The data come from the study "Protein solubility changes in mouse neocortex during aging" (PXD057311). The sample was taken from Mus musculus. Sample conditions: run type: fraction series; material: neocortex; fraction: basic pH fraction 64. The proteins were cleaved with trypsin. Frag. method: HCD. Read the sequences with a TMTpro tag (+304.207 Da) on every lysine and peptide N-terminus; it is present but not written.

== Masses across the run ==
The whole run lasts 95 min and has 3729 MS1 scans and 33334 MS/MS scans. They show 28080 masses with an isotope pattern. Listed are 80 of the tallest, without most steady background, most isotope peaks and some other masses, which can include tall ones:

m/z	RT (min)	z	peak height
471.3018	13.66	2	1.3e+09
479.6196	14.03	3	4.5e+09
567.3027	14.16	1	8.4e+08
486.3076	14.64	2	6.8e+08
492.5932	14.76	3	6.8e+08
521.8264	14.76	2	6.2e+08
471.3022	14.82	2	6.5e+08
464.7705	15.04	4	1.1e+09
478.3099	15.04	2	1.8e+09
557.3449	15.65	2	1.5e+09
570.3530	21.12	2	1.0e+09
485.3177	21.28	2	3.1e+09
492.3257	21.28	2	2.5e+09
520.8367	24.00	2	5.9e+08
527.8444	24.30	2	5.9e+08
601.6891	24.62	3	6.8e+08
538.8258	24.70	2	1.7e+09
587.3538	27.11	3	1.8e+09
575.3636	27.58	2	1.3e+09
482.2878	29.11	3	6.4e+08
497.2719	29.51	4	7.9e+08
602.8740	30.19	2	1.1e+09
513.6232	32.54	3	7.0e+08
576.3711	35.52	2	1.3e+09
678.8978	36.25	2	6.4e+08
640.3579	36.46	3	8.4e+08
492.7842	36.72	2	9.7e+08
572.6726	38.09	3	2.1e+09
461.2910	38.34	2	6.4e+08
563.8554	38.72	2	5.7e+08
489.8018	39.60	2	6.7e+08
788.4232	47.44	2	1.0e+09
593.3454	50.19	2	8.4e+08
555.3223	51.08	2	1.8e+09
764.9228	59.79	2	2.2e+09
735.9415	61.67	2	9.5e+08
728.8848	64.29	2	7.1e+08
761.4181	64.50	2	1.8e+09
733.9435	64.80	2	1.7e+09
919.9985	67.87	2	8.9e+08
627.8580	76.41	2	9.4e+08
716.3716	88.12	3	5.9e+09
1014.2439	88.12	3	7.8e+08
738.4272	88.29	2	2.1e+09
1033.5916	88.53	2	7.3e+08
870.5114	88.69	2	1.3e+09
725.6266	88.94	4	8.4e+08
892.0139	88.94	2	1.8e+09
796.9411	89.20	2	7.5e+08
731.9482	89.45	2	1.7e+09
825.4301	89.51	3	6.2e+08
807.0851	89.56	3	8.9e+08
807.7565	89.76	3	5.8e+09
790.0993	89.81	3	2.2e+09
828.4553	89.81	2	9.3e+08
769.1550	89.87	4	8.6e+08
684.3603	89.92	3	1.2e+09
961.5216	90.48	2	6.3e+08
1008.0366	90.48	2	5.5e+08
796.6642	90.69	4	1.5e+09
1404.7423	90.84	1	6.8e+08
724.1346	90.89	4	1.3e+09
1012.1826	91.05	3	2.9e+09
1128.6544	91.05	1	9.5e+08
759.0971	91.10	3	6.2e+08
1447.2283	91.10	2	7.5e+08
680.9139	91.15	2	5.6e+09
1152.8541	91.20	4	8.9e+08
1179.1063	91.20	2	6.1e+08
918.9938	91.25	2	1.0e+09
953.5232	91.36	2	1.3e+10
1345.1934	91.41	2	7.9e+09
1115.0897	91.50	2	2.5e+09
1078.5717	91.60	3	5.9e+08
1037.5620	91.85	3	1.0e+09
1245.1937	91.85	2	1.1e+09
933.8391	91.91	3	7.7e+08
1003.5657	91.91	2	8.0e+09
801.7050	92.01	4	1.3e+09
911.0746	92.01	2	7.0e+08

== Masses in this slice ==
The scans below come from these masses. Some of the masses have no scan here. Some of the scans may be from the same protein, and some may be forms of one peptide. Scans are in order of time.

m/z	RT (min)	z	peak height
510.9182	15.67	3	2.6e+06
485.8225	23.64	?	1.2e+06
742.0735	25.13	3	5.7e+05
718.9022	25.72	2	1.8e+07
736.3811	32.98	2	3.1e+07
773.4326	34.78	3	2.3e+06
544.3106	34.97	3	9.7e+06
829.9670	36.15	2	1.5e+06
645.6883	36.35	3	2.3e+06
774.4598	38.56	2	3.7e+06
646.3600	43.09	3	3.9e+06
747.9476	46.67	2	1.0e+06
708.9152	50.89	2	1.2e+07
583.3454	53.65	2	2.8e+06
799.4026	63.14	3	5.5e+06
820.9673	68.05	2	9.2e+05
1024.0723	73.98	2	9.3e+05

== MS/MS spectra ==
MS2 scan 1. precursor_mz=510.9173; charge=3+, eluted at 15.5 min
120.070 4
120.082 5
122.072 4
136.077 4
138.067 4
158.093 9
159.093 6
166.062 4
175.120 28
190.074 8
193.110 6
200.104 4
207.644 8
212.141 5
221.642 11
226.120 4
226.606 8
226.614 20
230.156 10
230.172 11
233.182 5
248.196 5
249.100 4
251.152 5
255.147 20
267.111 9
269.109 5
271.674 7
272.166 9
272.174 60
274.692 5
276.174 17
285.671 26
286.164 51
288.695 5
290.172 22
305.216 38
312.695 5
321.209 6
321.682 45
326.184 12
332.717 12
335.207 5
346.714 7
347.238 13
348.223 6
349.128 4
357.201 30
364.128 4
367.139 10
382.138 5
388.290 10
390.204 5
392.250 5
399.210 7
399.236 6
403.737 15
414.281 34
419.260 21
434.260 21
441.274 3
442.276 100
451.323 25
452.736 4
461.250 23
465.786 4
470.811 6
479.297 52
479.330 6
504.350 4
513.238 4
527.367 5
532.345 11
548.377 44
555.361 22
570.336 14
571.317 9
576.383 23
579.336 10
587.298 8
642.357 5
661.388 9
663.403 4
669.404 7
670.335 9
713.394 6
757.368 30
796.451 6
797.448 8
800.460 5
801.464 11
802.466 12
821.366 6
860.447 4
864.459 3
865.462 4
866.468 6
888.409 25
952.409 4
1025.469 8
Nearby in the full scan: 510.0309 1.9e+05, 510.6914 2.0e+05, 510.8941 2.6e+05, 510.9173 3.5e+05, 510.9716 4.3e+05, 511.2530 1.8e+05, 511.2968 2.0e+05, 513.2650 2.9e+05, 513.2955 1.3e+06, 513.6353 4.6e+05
Peak labels:
175.120 → y1
272.174 → y2
587.298 → y4
821.366 → y6
952.409 → y7
442.276 → b1
221.642 → b1(2+)
579.336 → b2
290.172 → b2(2+)
399.210 → b4(2+)
158.093 → y1-17
255.147 → y2-17
670.335 → y5-64
757.368 → y6-64
888.409 → y7-64
1025.469 → y8-64
390.204 → b4-18(2+)
414.281 → a1
159.093 → immonium W
305.216 → intact tag
Peptide matches:
1. HHMSM(ox)WEPR (0.99)

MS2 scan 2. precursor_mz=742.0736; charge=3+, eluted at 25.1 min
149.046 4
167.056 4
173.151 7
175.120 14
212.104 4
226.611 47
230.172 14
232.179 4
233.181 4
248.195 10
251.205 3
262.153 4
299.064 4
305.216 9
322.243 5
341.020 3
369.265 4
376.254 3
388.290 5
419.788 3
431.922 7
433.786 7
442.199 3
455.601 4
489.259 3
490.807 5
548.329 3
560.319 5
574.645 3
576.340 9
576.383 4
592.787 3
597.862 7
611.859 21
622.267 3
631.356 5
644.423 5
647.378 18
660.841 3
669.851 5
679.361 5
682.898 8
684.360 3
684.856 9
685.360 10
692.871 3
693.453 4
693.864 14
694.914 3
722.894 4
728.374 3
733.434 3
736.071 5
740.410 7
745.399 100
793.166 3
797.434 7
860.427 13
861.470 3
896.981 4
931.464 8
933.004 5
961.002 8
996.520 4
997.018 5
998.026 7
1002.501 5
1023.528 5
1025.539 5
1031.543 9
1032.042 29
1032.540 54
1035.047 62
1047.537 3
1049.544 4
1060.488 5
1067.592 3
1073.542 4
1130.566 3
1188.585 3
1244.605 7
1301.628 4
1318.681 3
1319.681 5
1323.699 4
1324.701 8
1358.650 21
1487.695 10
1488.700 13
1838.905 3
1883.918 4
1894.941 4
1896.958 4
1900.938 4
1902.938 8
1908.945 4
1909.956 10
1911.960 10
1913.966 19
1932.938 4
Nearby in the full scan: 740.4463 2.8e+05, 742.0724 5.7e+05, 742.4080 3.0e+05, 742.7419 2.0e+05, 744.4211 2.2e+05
Peak labels:
175.120 → y1
262.153 → y2
560.319 → y6
631.356 → y7
745.399 → y9
860.427 → y10
931.464 → y11
1002.501 → y12
1073.542 → y13
1130.566 → y14
1244.605 → y16
1301.628 → y17
1358.650 → y18
1487.695 → y19
369.265 → b1(2+)
433.786 → b2(2+)
490.807 → b4(2+)
576.340 → b7(2+)
611.859 → b8(2+)
647.378 → b9(2+)
682.898 → b10(2+)
740.410 → b11(2+)
797.434 → b13(2+)
861.470 → b15(2+)
896.981 → b16(2+)
728.374 → y9-17
736.071 → precursor-18(3+)
305.216 → intact tag
1488.700 → y19 isotope
Peptide matches:
1. KEGGGGGAAADGGAGAAVSR (0.99)

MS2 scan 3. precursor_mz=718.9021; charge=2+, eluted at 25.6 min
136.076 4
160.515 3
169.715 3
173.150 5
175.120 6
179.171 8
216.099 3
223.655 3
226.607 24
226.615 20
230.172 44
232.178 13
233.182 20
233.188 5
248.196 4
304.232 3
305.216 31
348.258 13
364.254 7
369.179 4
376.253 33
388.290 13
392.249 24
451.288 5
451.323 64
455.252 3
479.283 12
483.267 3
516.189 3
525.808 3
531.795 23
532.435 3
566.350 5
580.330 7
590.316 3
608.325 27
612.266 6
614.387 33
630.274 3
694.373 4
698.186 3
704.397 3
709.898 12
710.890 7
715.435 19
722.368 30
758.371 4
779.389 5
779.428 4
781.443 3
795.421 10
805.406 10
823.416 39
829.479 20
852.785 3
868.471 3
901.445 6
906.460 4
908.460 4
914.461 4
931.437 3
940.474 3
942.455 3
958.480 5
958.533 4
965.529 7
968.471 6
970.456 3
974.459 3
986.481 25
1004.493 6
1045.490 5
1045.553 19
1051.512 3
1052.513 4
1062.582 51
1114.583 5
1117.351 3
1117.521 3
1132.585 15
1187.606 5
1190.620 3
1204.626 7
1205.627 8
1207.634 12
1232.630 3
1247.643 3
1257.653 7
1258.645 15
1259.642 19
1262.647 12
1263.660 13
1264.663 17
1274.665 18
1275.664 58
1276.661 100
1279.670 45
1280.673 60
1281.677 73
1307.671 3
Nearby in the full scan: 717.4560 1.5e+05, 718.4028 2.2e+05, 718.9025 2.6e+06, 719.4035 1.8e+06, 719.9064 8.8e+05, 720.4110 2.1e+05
Peak labels:
451.323 → y1
614.387 → y2
715.435 → y3
829.479 → y4
1045.553 → y6
392.249 → b1
479.283 → b2
608.325 → b3
722.368 → b4
823.416 → b5
986.481 → b6
590.316 → b3-18
805.406 → b5-18
968.471 → b6-18
364.254 → a1
451.288 → a2
580.330 → a3
694.373 → a4
795.421 → a5
958.480 → a6
709.898 → precursor-18(2+)
136.076 → immonium Y
305.216 → intact tag
Peptide matches:
1. SSENTYK (0.99)
Probably mixed in: APPSSQDK [z=2] - y2 566.350, y4 781.443, y5 868.471, y6 965.529, y7 1062.582

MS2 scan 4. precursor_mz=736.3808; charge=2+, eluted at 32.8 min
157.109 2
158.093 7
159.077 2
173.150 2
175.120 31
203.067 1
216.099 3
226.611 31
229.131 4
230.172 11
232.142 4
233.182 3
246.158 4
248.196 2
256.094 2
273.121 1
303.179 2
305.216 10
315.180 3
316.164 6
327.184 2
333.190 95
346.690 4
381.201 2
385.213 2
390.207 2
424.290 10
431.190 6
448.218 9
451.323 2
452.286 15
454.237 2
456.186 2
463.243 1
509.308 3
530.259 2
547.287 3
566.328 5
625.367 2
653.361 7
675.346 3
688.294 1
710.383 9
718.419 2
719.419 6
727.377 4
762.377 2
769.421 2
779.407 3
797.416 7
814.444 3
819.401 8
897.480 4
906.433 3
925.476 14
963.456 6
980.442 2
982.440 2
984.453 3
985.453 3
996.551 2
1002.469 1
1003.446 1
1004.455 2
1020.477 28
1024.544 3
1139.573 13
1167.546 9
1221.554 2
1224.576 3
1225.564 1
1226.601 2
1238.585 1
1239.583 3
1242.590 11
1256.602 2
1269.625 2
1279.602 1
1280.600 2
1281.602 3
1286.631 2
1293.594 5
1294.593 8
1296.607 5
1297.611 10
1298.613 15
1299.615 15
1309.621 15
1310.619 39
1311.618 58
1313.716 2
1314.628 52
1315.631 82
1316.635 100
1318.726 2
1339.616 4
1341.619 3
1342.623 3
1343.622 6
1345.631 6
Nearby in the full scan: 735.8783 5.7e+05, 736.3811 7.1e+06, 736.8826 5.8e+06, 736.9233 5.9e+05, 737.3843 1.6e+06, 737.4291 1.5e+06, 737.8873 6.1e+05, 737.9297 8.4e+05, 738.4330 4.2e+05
Peak labels:
175.120 → y1
246.158 → y2
333.190 → y3
448.218 → y4
547.287 → y5
675.346 → y6
762.377 → y7
819.401 → y8
906.433 → y9
963.456 → y10
1020.477 → y11
452.286 → b1
509.308 → b2
566.328 → b3
653.361 → b4
710.383 → b5
797.416 → b6
925.476 → b7
1024.544 → b8
1139.573 → b9
1226.601 → b10
157.109 → y1-18
158.093 → y1-17
229.131 → y2-17
315.180 → y3-18
316.164 → y3-17
431.190 → y4-17
530.259 → y5-17
1002.469 → y11-18
1003.446 → y11-17
779.407 → b6-18
424.290 → a1
625.367 → a4
769.421 → a6
897.480 → a7
996.551 → a8
727.377 → precursor-18(2+)
273.121 → int GSQ
305.216 → intact tag
1004.455 → y11-17 isotope
Peptide matches:
1. FGGSGSQVDSAR (0.99)

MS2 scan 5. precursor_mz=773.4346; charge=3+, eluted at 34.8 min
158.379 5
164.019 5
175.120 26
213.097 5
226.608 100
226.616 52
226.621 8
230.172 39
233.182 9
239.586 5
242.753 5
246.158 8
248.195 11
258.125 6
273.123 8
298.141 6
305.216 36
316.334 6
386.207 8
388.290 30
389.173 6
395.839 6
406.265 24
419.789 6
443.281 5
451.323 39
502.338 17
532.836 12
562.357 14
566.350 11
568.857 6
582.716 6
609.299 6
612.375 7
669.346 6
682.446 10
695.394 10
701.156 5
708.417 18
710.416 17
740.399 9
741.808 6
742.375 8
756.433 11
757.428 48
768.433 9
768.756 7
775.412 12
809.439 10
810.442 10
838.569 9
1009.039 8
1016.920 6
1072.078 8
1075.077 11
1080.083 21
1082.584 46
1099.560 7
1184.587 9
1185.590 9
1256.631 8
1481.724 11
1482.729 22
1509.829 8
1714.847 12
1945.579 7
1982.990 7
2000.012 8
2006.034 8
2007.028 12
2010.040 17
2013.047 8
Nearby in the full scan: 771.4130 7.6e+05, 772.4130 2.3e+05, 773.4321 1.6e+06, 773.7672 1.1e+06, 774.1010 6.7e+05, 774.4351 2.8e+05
Peak labels:
451.323 → y1
566.350 → y2
695.394 → y3
809.439 → y4
406.265 → b1
838.569 → b2
419.789 → b2(2+)
532.836 → b4(2+)
305.216 → intact tag
810.442 → y4 isotope
Peptide matches:
1. TKPEASGTENEDK (0.90)

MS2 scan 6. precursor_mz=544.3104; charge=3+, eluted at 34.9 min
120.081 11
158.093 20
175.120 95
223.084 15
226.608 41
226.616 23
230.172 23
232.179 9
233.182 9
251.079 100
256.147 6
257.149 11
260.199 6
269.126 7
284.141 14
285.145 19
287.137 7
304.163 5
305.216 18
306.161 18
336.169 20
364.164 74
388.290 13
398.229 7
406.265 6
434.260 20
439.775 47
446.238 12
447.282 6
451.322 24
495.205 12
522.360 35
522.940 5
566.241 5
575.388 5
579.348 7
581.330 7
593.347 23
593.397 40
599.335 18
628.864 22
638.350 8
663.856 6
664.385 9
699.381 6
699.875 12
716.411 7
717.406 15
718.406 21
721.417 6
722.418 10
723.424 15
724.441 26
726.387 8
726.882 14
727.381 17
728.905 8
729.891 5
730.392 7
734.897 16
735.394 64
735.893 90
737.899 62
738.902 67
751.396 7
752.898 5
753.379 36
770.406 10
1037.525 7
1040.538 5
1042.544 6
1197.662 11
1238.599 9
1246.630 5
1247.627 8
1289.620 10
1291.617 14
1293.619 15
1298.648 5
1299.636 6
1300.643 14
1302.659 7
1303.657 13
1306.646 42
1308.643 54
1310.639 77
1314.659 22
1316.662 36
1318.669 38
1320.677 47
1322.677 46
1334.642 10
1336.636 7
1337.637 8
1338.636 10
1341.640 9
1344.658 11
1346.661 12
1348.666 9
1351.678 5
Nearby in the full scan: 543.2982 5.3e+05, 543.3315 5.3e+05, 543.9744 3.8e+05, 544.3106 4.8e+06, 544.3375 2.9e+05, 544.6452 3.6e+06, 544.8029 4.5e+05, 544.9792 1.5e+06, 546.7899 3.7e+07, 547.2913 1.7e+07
Peak labels:
175.120 → y1
304.163 → y2
446.238 → y4
439.775 → y5(2+)
1197.662 → y8
599.335 → y8(2+)
434.260 → b1
581.330 → b2
638.350 → b3
753.379 → b4
593.347 → b5(2+)
628.864 → b6(2+)
664.385 → b7(2+)
728.905 → b8(2+)
158.093 → y1-17
287.137 → y2-17
406.265 → a1
120.081 → immonium F
305.216 → intact tag
Peptide matches:
1. EFGDKAAER (0.99)

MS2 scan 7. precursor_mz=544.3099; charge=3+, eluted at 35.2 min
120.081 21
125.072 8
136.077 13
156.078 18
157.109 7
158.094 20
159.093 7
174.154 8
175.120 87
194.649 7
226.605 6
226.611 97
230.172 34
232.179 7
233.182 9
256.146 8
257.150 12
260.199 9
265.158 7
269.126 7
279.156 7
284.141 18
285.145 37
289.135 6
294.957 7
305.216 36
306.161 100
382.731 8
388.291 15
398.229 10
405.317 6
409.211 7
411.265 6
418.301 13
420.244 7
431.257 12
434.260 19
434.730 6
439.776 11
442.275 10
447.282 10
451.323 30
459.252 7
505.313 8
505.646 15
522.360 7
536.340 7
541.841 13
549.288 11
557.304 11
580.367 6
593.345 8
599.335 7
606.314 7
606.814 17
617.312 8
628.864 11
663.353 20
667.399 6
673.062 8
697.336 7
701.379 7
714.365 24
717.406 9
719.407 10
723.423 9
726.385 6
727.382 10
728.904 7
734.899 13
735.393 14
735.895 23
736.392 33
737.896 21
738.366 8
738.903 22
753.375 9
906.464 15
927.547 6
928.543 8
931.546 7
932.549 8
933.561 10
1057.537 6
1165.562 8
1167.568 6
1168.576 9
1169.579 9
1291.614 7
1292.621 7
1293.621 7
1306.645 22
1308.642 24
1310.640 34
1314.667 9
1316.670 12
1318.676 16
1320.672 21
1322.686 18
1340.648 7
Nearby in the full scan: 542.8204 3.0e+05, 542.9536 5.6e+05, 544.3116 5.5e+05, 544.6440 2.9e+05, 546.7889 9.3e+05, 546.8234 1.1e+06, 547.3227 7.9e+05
The same precursor as scan 6 and at about the same time. Recurring here: that scan's b1, b4, b5(2+), b6(2+), b8(2+), y1, y5(2+) and y8(2+).
Peak labels:
175.120 → y1
439.776 → y5(2+)
599.335 → y8(2+)
434.260 → b1
753.375 → b4
593.345 → b5(2+)
628.864 → b6(2+)
728.904 → b8(2+)
157.109 → y1-18
158.094 → y1-17
120.081 → immonium F
305.216 → intact tag
Peptide matches:
1. EFGDKAAER (0.90)

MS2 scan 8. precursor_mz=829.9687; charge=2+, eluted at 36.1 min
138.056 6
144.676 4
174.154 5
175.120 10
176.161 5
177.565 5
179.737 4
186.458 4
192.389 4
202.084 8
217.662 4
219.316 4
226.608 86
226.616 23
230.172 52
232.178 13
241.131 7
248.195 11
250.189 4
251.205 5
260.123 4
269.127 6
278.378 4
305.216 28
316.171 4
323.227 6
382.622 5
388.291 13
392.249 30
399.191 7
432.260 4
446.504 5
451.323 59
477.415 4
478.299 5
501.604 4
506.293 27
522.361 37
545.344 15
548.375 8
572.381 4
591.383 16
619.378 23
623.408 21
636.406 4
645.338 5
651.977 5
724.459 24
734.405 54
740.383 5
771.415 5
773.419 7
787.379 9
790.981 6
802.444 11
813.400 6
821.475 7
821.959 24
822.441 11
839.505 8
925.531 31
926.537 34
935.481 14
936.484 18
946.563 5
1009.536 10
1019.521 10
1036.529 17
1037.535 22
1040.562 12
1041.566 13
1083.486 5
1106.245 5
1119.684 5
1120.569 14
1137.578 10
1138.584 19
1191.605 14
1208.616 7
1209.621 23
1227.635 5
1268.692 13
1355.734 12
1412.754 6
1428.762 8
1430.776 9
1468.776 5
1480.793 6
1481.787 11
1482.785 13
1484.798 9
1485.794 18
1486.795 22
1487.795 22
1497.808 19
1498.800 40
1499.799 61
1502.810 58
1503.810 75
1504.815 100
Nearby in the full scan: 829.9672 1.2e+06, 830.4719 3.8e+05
Peak labels:
451.323 → y1
522.361 → y2
623.408 → y3
724.459 → y4
925.531 → y6
1040.562 → y7
392.249 → b1
506.293 → b2
619.378 → b3
734.405 → b4
935.481 → b6
1036.529 → b7
1137.578 → b8
1208.616 → b9
821.475 → y5-17
478.299 → a2
591.383 → a3
305.216 → intact tag
926.537 → y6 isotope
1037.535 → b7 isotope
1041.566 → y7 isotope
Peptide matches:
1. SNLDSNTTAK (0.99)

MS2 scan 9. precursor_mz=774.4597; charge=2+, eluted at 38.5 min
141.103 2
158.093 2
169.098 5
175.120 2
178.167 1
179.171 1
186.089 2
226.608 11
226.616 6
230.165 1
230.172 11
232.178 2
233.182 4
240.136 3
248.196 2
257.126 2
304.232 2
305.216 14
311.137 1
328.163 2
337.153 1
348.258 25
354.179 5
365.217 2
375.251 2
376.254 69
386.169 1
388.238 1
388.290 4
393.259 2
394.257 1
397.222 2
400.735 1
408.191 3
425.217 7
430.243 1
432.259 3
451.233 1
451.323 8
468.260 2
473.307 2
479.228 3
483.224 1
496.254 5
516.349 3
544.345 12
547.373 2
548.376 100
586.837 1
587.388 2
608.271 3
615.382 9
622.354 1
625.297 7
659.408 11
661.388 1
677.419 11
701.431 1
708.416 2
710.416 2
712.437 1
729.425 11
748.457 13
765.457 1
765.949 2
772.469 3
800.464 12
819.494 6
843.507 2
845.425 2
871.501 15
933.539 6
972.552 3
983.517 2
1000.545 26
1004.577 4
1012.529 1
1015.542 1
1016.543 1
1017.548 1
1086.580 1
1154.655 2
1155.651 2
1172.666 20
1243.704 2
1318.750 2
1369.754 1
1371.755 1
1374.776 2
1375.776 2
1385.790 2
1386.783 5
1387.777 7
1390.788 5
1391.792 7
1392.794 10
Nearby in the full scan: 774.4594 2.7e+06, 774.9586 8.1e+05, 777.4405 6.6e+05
Peak labels:
451.323 → y1
548.376 → y2
677.419 → y3
748.457 → y4
819.494 → y5
933.539 → y6
1004.577 → y7
1172.666 → y9
586.837 → y9(2+)
376.254 → b1
473.307 → b2
544.345 → b3
615.382 → b4
729.425 → b5
800.464 → b6
871.501 → b7
1000.545 → b8
659.408 → y3-18
1154.655 → y9-18
983.517 → b8-17
348.258 → a1
516.349 → a3
587.388 → a4
701.431 → a5
772.469 → a6
843.507 → a7
972.552 → a8
765.457 → precursor-18(2+)
765.949 → precursor-17(2+)
141.103 → int PA-28
158.093 → int AN-28
169.098 → int PA
186.089 → int AN
240.136 → int PAA
257.126 → int AAN
328.163 → int AANA
354.179 → int PAAN
386.169 → int NAAE
425.217 → int PAANA
496.254 → int PAANAA
305.216 → intact tag
1155.651 → y9-18 isotope
Peptide matches:
1. APAANAAEPK (0.99)

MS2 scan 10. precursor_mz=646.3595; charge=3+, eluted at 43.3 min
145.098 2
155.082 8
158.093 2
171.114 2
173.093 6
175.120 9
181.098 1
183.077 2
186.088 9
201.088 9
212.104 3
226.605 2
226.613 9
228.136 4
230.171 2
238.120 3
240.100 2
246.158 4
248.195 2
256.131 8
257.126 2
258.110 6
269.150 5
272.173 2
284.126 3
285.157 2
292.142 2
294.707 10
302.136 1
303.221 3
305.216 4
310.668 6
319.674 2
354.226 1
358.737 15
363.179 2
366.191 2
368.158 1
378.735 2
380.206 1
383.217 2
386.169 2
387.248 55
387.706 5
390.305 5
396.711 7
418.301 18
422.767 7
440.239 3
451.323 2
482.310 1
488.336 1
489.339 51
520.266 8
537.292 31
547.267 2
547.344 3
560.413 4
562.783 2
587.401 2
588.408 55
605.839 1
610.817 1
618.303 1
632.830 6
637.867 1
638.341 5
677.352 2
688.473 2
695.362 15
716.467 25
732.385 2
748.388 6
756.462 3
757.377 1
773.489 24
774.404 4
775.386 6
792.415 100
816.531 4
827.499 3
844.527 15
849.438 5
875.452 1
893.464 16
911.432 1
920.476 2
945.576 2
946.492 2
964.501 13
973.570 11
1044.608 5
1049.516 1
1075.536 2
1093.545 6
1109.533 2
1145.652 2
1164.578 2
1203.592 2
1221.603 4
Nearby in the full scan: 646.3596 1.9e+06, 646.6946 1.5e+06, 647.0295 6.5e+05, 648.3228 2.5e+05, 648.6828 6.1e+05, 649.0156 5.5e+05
Peak labels:
175.120 → y1
246.158 → y2
383.217 → y3
440.239 → y4
537.292 → y5
269.150 → y5(2+)
638.341 → y6
319.674 → y6(2+)
695.362 → y7
792.415 → y8
396.711 → y8(2+)
893.464 → y9
964.501 → y10
1093.545 → y11
1164.578 → y12
1221.603 → y13
418.301 → b1
489.339 → b2
588.408 → b3
716.467 → b4
773.489 → b5
844.527 → b6
973.570 → b7
1044.608 → b8
1145.652 → b9
158.093 → y1-17
366.191 → y3-17
520.266 → y5-17
310.668 → y6-18(2+)
677.352 → y7-18
774.404 → y8-18
775.386 → y8-17
387.706 → y8-18(2+)
875.452 → y9-18
946.492 → y10-18
1075.536 → y11-18
1203.592 → y13-18
756.462 → b5-17
827.499 → b6-17
390.305 → a1
560.413 → a3
688.473 → a4
816.531 → a6
945.576 → a7
145.098 → int AT-28
155.082 → int PG
171.114 → int AV
173.093 → int AT
183.077 → int AE-18
186.088 → int QG
201.088 → int AE
228.136 → int VQ
238.120 → int TPG-18
240.100 → int GAE-18
256.131 → int TPG
257.126 → int QGA
258.110 → int GAE
284.126 → int EAT-18
285.157 → int VQG
292.142 → int PGH
302.136 → int EAT
363.179 → int PGHA
386.169 → int QGAE
547.267 → int PGTPGH
305.216 → intact tag
Peptide matches:
1. IAVQGAEATPGTPGHAR (0.99)

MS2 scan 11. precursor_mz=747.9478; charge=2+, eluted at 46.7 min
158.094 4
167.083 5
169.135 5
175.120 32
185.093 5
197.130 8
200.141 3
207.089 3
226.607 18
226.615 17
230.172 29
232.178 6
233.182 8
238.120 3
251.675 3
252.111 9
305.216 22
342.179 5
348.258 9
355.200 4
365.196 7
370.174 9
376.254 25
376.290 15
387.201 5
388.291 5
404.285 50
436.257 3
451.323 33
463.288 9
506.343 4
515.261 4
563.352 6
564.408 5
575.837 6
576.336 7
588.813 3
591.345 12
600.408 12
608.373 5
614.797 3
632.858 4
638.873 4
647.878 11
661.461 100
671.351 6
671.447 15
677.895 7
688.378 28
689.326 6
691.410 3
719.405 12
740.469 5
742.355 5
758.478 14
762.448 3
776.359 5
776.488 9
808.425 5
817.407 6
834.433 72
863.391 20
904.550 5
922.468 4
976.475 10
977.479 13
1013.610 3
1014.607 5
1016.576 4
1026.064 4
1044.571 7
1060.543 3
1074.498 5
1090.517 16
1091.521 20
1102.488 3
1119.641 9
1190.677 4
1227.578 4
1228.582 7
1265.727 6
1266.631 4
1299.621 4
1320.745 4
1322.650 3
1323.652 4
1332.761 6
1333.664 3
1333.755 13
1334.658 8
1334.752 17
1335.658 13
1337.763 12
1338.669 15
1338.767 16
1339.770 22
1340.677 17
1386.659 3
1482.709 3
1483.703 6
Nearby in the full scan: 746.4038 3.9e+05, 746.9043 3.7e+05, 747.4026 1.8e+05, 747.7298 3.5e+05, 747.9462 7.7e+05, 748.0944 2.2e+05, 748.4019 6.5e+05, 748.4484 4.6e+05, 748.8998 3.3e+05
Peak labels:
451.323 → y1
564.408 → y2
661.461 → y3
776.488 → y4
904.550 → y5
1119.641 → y7
376.254 → b1
463.288 → b2
591.345 → b3
719.405 → b4
834.433 → b5
1044.571 → b7
758.478 → y4-18
817.407 → b5-17
348.258 → a1
563.352 → a3
691.410 → a4
1016.576 → a7
305.216 → intact tag
Peptide matches:
1. ASQQDPLK (0.99)
Probably mixed in: MVTGDNINTAR [z=2] - y1 175.120, y6 688.378, b5 808.425, b6 922.468, y10 1060.543

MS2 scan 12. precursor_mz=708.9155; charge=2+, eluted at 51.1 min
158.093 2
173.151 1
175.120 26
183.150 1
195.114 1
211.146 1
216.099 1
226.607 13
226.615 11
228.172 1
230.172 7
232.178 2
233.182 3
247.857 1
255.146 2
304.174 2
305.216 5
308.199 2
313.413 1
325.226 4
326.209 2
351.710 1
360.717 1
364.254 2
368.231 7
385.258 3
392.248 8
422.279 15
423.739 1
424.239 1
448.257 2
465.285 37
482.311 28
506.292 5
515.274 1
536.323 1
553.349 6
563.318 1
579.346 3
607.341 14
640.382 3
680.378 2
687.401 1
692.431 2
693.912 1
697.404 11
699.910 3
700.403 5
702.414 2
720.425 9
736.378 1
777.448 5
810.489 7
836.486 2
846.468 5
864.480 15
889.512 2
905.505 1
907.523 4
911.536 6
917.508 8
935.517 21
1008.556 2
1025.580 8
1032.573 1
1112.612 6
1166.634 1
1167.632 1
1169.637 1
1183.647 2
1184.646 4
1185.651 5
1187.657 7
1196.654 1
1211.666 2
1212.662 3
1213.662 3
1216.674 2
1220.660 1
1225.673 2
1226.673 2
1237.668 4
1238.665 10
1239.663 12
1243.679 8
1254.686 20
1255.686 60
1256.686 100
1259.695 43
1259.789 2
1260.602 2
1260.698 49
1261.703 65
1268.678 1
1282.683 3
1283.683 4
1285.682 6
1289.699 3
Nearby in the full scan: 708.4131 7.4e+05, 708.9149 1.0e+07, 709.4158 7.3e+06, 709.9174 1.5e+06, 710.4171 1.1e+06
Peak labels:
175.120 → y1
385.258 → y3
482.311 → y4
553.349 → y5
640.382 → y6
697.404 → y7
810.489 → y8
911.536 → y9
1025.580 → y10
392.248 → b1
506.292 → b2
607.341 → b3
720.425 → b4
777.448 → b5
864.480 → b6
935.517 → b7
1032.573 → b8
158.093 → y1-17
368.231 → y3-17
465.285 → y4-17
536.323 → y5-17
680.378 → y7-17
1008.556 → y10-17
702.414 → b4-18
846.468 → b6-18
917.508 → b7-18
1225.673 → b10-17
364.254 → a1
579.346 → a3
692.431 → a4
836.486 → a6
907.523 → a7
699.910 → precursor-18(2+)
700.403 → precursor-17(2+)
216.099 → int GSA
308.199 → int PPL
305.216 → intact tag
1226.673 → b10-17 isotope
Peptide matches:
1. SNTIGSAPPLR (0.99)

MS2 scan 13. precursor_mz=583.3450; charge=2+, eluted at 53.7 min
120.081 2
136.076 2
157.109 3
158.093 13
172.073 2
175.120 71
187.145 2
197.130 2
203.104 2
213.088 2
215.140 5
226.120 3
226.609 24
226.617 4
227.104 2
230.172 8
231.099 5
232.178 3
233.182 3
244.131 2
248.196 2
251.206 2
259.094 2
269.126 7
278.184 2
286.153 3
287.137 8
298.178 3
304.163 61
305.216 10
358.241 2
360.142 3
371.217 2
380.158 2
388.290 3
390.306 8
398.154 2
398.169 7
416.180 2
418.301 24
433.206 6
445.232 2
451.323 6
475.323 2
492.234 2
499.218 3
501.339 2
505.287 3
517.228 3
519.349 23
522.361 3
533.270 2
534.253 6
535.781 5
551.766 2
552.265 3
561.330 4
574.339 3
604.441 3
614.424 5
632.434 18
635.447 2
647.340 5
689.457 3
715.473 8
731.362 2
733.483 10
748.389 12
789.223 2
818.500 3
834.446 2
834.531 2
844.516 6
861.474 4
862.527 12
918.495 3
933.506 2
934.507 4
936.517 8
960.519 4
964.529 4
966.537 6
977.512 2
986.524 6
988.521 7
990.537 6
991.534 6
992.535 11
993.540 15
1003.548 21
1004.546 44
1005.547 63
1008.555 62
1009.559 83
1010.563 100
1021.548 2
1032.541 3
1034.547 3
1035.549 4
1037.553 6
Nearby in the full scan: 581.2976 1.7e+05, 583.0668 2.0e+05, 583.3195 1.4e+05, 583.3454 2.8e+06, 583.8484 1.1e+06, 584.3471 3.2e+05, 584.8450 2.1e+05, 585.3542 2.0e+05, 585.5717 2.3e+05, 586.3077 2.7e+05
Peak labels:
175.120 → y1
304.163 → y2
433.206 → y3
534.253 → y4
647.340 → y5
748.389 → y6
418.301 → b1
519.349 → b2
632.434 → b3
733.483 → b4
862.527 → b5
157.109 → y1-18
158.093 → y1-17
286.153 → y2-18
287.137 → y2-17
416.180 → y3-17
517.228 → y4-17
731.362 → y6-17
501.339 → b2-18
614.424 → b3-18
715.473 → b4-18
844.516 → b5-18
390.306 → a1
604.441 → a3
834.531 → a5
574.339 → precursor-18(2+)
360.142 → int TEE
445.232 → int TLTE
305.216 → intact tag
Peptide matches:
1. LTLTEER (0.99)

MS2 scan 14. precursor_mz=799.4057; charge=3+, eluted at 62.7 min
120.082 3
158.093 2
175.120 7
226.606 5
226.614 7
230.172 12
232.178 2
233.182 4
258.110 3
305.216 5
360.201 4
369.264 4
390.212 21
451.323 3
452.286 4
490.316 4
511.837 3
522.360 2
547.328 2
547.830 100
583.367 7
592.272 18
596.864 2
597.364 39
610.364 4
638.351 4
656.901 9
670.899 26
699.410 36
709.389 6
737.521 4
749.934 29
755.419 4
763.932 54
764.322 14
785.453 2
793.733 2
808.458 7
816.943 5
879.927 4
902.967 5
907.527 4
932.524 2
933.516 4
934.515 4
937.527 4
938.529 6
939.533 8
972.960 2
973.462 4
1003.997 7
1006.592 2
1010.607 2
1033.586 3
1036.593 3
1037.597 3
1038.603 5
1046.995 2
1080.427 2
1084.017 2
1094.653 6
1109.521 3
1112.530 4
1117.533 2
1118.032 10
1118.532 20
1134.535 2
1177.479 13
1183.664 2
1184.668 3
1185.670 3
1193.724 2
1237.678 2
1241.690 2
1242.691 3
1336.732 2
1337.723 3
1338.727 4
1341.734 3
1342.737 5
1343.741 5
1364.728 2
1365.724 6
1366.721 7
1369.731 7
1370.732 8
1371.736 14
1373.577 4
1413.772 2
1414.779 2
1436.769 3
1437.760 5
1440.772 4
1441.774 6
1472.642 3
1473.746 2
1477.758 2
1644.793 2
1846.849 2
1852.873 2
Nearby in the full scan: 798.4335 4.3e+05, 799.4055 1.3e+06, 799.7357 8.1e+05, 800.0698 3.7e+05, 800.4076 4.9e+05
Peak labels:
175.120 → y1
390.212 → y3
592.272 → y5
764.322 → y7
1080.427 → y11
1177.479 → y12
879.927 → y18(2+)
972.960 → y20(2+)
452.286 → b1
638.351 → b3
709.389 → b4
808.458 → b5
907.527 → b6
1006.592 → b7
610.364 → b9(2+)
816.943 → b14(2+)
902.967 → b16(2+)
1003.997 → b18(2+)
158.093 → y1-17
1373.577 → y14-17
1472.642 → y15-17
793.733 → precursor-17(3+)
120.082 → immonium F
305.216 → intact tag
973.462 → y20(2+) isotope
Peptide matches:
1. FGEAVVVGRPGSGDGDSDQSR (0.99)

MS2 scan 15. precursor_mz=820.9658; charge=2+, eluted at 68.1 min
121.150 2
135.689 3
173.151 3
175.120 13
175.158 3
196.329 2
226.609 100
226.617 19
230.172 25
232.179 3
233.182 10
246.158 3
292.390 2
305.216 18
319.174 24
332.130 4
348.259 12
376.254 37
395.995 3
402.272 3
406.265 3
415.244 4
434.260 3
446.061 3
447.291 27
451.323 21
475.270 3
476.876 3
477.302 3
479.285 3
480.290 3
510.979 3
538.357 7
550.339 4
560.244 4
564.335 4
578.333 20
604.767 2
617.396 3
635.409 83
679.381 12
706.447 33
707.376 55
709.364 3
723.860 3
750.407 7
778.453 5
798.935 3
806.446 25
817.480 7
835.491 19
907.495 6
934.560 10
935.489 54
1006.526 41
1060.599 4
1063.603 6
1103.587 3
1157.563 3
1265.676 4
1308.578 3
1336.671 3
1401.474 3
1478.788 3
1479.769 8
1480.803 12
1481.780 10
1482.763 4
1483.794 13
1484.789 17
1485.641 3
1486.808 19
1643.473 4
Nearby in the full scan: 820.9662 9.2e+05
Peak labels:
451.323 → y1
538.357 → y2
635.409 → y3
706.447 → y4
835.491 → y5
934.560 → y6
1063.603 → y7
1265.676 → y9
376.254 → b1
447.291 → b2
578.333 → b3
707.376 → b4
806.446 → b5
935.489 → b6
1006.526 → b7
1103.587 → b8
617.396 → y3-18
817.480 → y5-18
348.259 → a1
550.339 → a3
679.381 → a4
778.453 → a5
907.495 → a6
332.130 → int AME
305.216 → intact tag
Peptide matches:
1. AAMEVEAPSK (0.99)

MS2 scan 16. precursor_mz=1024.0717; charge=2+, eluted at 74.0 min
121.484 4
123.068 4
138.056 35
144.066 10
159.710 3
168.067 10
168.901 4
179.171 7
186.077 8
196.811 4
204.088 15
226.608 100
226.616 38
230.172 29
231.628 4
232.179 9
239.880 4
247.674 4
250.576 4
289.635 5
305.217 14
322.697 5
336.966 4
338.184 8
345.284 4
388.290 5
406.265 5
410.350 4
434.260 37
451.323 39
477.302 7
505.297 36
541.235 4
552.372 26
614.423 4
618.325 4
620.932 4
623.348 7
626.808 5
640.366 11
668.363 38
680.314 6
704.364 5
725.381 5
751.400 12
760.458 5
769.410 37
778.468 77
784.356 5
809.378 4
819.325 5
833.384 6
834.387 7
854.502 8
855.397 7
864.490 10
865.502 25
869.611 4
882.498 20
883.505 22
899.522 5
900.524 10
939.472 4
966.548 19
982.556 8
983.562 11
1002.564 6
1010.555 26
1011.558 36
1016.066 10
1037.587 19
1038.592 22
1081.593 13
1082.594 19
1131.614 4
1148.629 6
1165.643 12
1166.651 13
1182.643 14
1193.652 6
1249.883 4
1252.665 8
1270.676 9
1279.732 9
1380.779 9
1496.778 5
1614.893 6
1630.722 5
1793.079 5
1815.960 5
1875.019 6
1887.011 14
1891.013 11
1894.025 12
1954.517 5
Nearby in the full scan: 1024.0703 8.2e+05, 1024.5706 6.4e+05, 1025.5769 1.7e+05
Peak labels:
451.323 → y1
552.372 → y2
778.468 → y4
865.502 → y5
966.548 → y6
1037.587 → y7
1165.643 → y8
434.260 → b1
505.297 → b2
668.363 → b3
769.410 → b4
882.498 → b5
1010.555 → b6
1081.593 → b7
1182.643 → b8
760.458 → y4-18
1148.629 → y8-17
751.400 → b4-18
864.490 → b5-18
406.265 → a1
477.302 → a2
640.366 → a3
854.502 → a5
982.556 → a6
305.217 → intact tag
883.505 → b5 isotope
1038.592 → y7 isotope
1166.651 → y8 isotope
Peptide matches:
1. EAYTLQATSPETK (0.99)

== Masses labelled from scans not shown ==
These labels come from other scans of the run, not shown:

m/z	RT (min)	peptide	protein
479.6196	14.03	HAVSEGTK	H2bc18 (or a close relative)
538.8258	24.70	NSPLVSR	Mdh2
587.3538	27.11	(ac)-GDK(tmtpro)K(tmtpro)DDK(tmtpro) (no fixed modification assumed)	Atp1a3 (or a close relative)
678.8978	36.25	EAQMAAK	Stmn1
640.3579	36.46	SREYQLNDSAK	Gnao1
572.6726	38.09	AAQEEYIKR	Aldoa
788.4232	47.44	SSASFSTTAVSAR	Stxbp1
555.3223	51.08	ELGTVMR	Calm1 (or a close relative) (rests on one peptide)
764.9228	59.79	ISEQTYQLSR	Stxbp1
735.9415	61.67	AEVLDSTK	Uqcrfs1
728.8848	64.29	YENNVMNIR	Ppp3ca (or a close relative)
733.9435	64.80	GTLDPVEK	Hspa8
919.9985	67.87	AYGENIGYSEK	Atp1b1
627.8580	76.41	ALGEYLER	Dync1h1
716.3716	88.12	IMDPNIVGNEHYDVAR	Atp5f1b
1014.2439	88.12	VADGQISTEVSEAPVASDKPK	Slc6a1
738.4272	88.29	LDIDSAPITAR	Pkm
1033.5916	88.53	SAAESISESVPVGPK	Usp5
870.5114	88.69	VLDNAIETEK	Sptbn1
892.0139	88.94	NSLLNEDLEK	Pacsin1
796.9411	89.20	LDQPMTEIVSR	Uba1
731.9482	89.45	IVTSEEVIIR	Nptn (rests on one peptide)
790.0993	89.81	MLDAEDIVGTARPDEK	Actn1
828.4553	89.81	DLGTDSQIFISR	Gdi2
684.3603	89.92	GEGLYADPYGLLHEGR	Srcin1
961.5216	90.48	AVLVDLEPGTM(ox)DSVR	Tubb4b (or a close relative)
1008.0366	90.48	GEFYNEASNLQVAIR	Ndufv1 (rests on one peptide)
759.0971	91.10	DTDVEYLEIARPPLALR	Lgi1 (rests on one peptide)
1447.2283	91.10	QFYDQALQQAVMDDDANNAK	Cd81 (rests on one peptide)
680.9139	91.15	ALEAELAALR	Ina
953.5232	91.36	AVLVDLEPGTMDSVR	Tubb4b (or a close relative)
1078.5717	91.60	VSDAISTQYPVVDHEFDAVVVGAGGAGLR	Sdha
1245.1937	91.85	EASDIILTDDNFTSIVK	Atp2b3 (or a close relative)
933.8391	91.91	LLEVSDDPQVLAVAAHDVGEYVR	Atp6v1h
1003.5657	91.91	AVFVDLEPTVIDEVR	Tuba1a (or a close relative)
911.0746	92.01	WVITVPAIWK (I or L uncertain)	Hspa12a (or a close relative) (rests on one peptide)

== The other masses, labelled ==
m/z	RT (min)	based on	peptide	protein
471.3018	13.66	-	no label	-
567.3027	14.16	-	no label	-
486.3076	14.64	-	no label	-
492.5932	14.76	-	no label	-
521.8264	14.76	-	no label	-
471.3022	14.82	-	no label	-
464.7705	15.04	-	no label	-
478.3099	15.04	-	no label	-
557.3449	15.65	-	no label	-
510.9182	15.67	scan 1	HHMSM(ox)WEPR	Cacna1e
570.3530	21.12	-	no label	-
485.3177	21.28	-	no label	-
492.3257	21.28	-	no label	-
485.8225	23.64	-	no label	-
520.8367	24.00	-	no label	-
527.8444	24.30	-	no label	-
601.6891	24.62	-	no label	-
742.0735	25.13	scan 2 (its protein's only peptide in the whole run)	KEGGGGGAAADGGAGAAVSR	Ksr1 (rests on one peptide)
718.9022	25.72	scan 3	SSENTYK	Cacna1e
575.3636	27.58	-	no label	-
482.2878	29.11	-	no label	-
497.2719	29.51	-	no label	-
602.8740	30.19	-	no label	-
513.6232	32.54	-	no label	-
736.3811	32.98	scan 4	FGGSGSQVDSAR	Psmd2
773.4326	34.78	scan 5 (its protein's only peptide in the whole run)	TKPEASGTENEDK	Gucy1a2 (rests on one peptide)
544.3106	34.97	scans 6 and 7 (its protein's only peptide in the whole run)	EFGDKAAER	Gpsm1 (or a close relative) (rests on one peptide)
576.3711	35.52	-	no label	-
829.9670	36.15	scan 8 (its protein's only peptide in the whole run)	SNLDSNTTAK	Tmem271rt (rests on one peptide)
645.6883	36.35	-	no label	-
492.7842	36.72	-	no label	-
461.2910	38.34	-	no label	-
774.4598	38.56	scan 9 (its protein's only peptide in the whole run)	APAANAAEPK	Inpp5f (rests on one peptide)
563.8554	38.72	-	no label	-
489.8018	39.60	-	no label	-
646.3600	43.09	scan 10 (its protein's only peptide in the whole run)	IAVQGAEATPGTPGHAR	Mast3 (rests on one peptide)
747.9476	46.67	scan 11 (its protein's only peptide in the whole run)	ASQQDPLK	Nwd1 (rests on one peptide)
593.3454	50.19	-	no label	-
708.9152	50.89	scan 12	SNTIGSAPPLR	Cacna1e
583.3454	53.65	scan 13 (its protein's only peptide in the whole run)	LTLTEER	Kif13b (rests on one peptide)
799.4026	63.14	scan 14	FGEAVVVGRPGSGDGDSDQSR	Cacna1e
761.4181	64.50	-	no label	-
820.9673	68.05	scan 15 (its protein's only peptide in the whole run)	AAMEVEAPSK	Uncharacterized protein C11orf98 homolog (Q9D937) (rests on one peptide)
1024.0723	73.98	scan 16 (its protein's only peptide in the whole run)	EAYTLQATSPETK	Arhgef40 (rests on one peptide)
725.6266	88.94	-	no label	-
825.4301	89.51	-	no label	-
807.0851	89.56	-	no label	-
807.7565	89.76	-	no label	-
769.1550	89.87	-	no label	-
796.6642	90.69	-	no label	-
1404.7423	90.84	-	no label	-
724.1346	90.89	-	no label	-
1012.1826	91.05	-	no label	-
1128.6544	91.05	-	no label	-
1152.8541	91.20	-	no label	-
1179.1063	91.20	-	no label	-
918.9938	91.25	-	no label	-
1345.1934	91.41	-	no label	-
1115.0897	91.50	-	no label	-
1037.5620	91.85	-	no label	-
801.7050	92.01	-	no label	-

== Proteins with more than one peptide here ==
- Scans 1, 3, 12 and 14: 4 peptides of Voltage-dependent R-type calcium channel subunit alpha-1E (Cacna1e, Q61290). These scans cover residues 4-24, 755-763, 2002-2008 and 2223-2233 of its 2272 residues.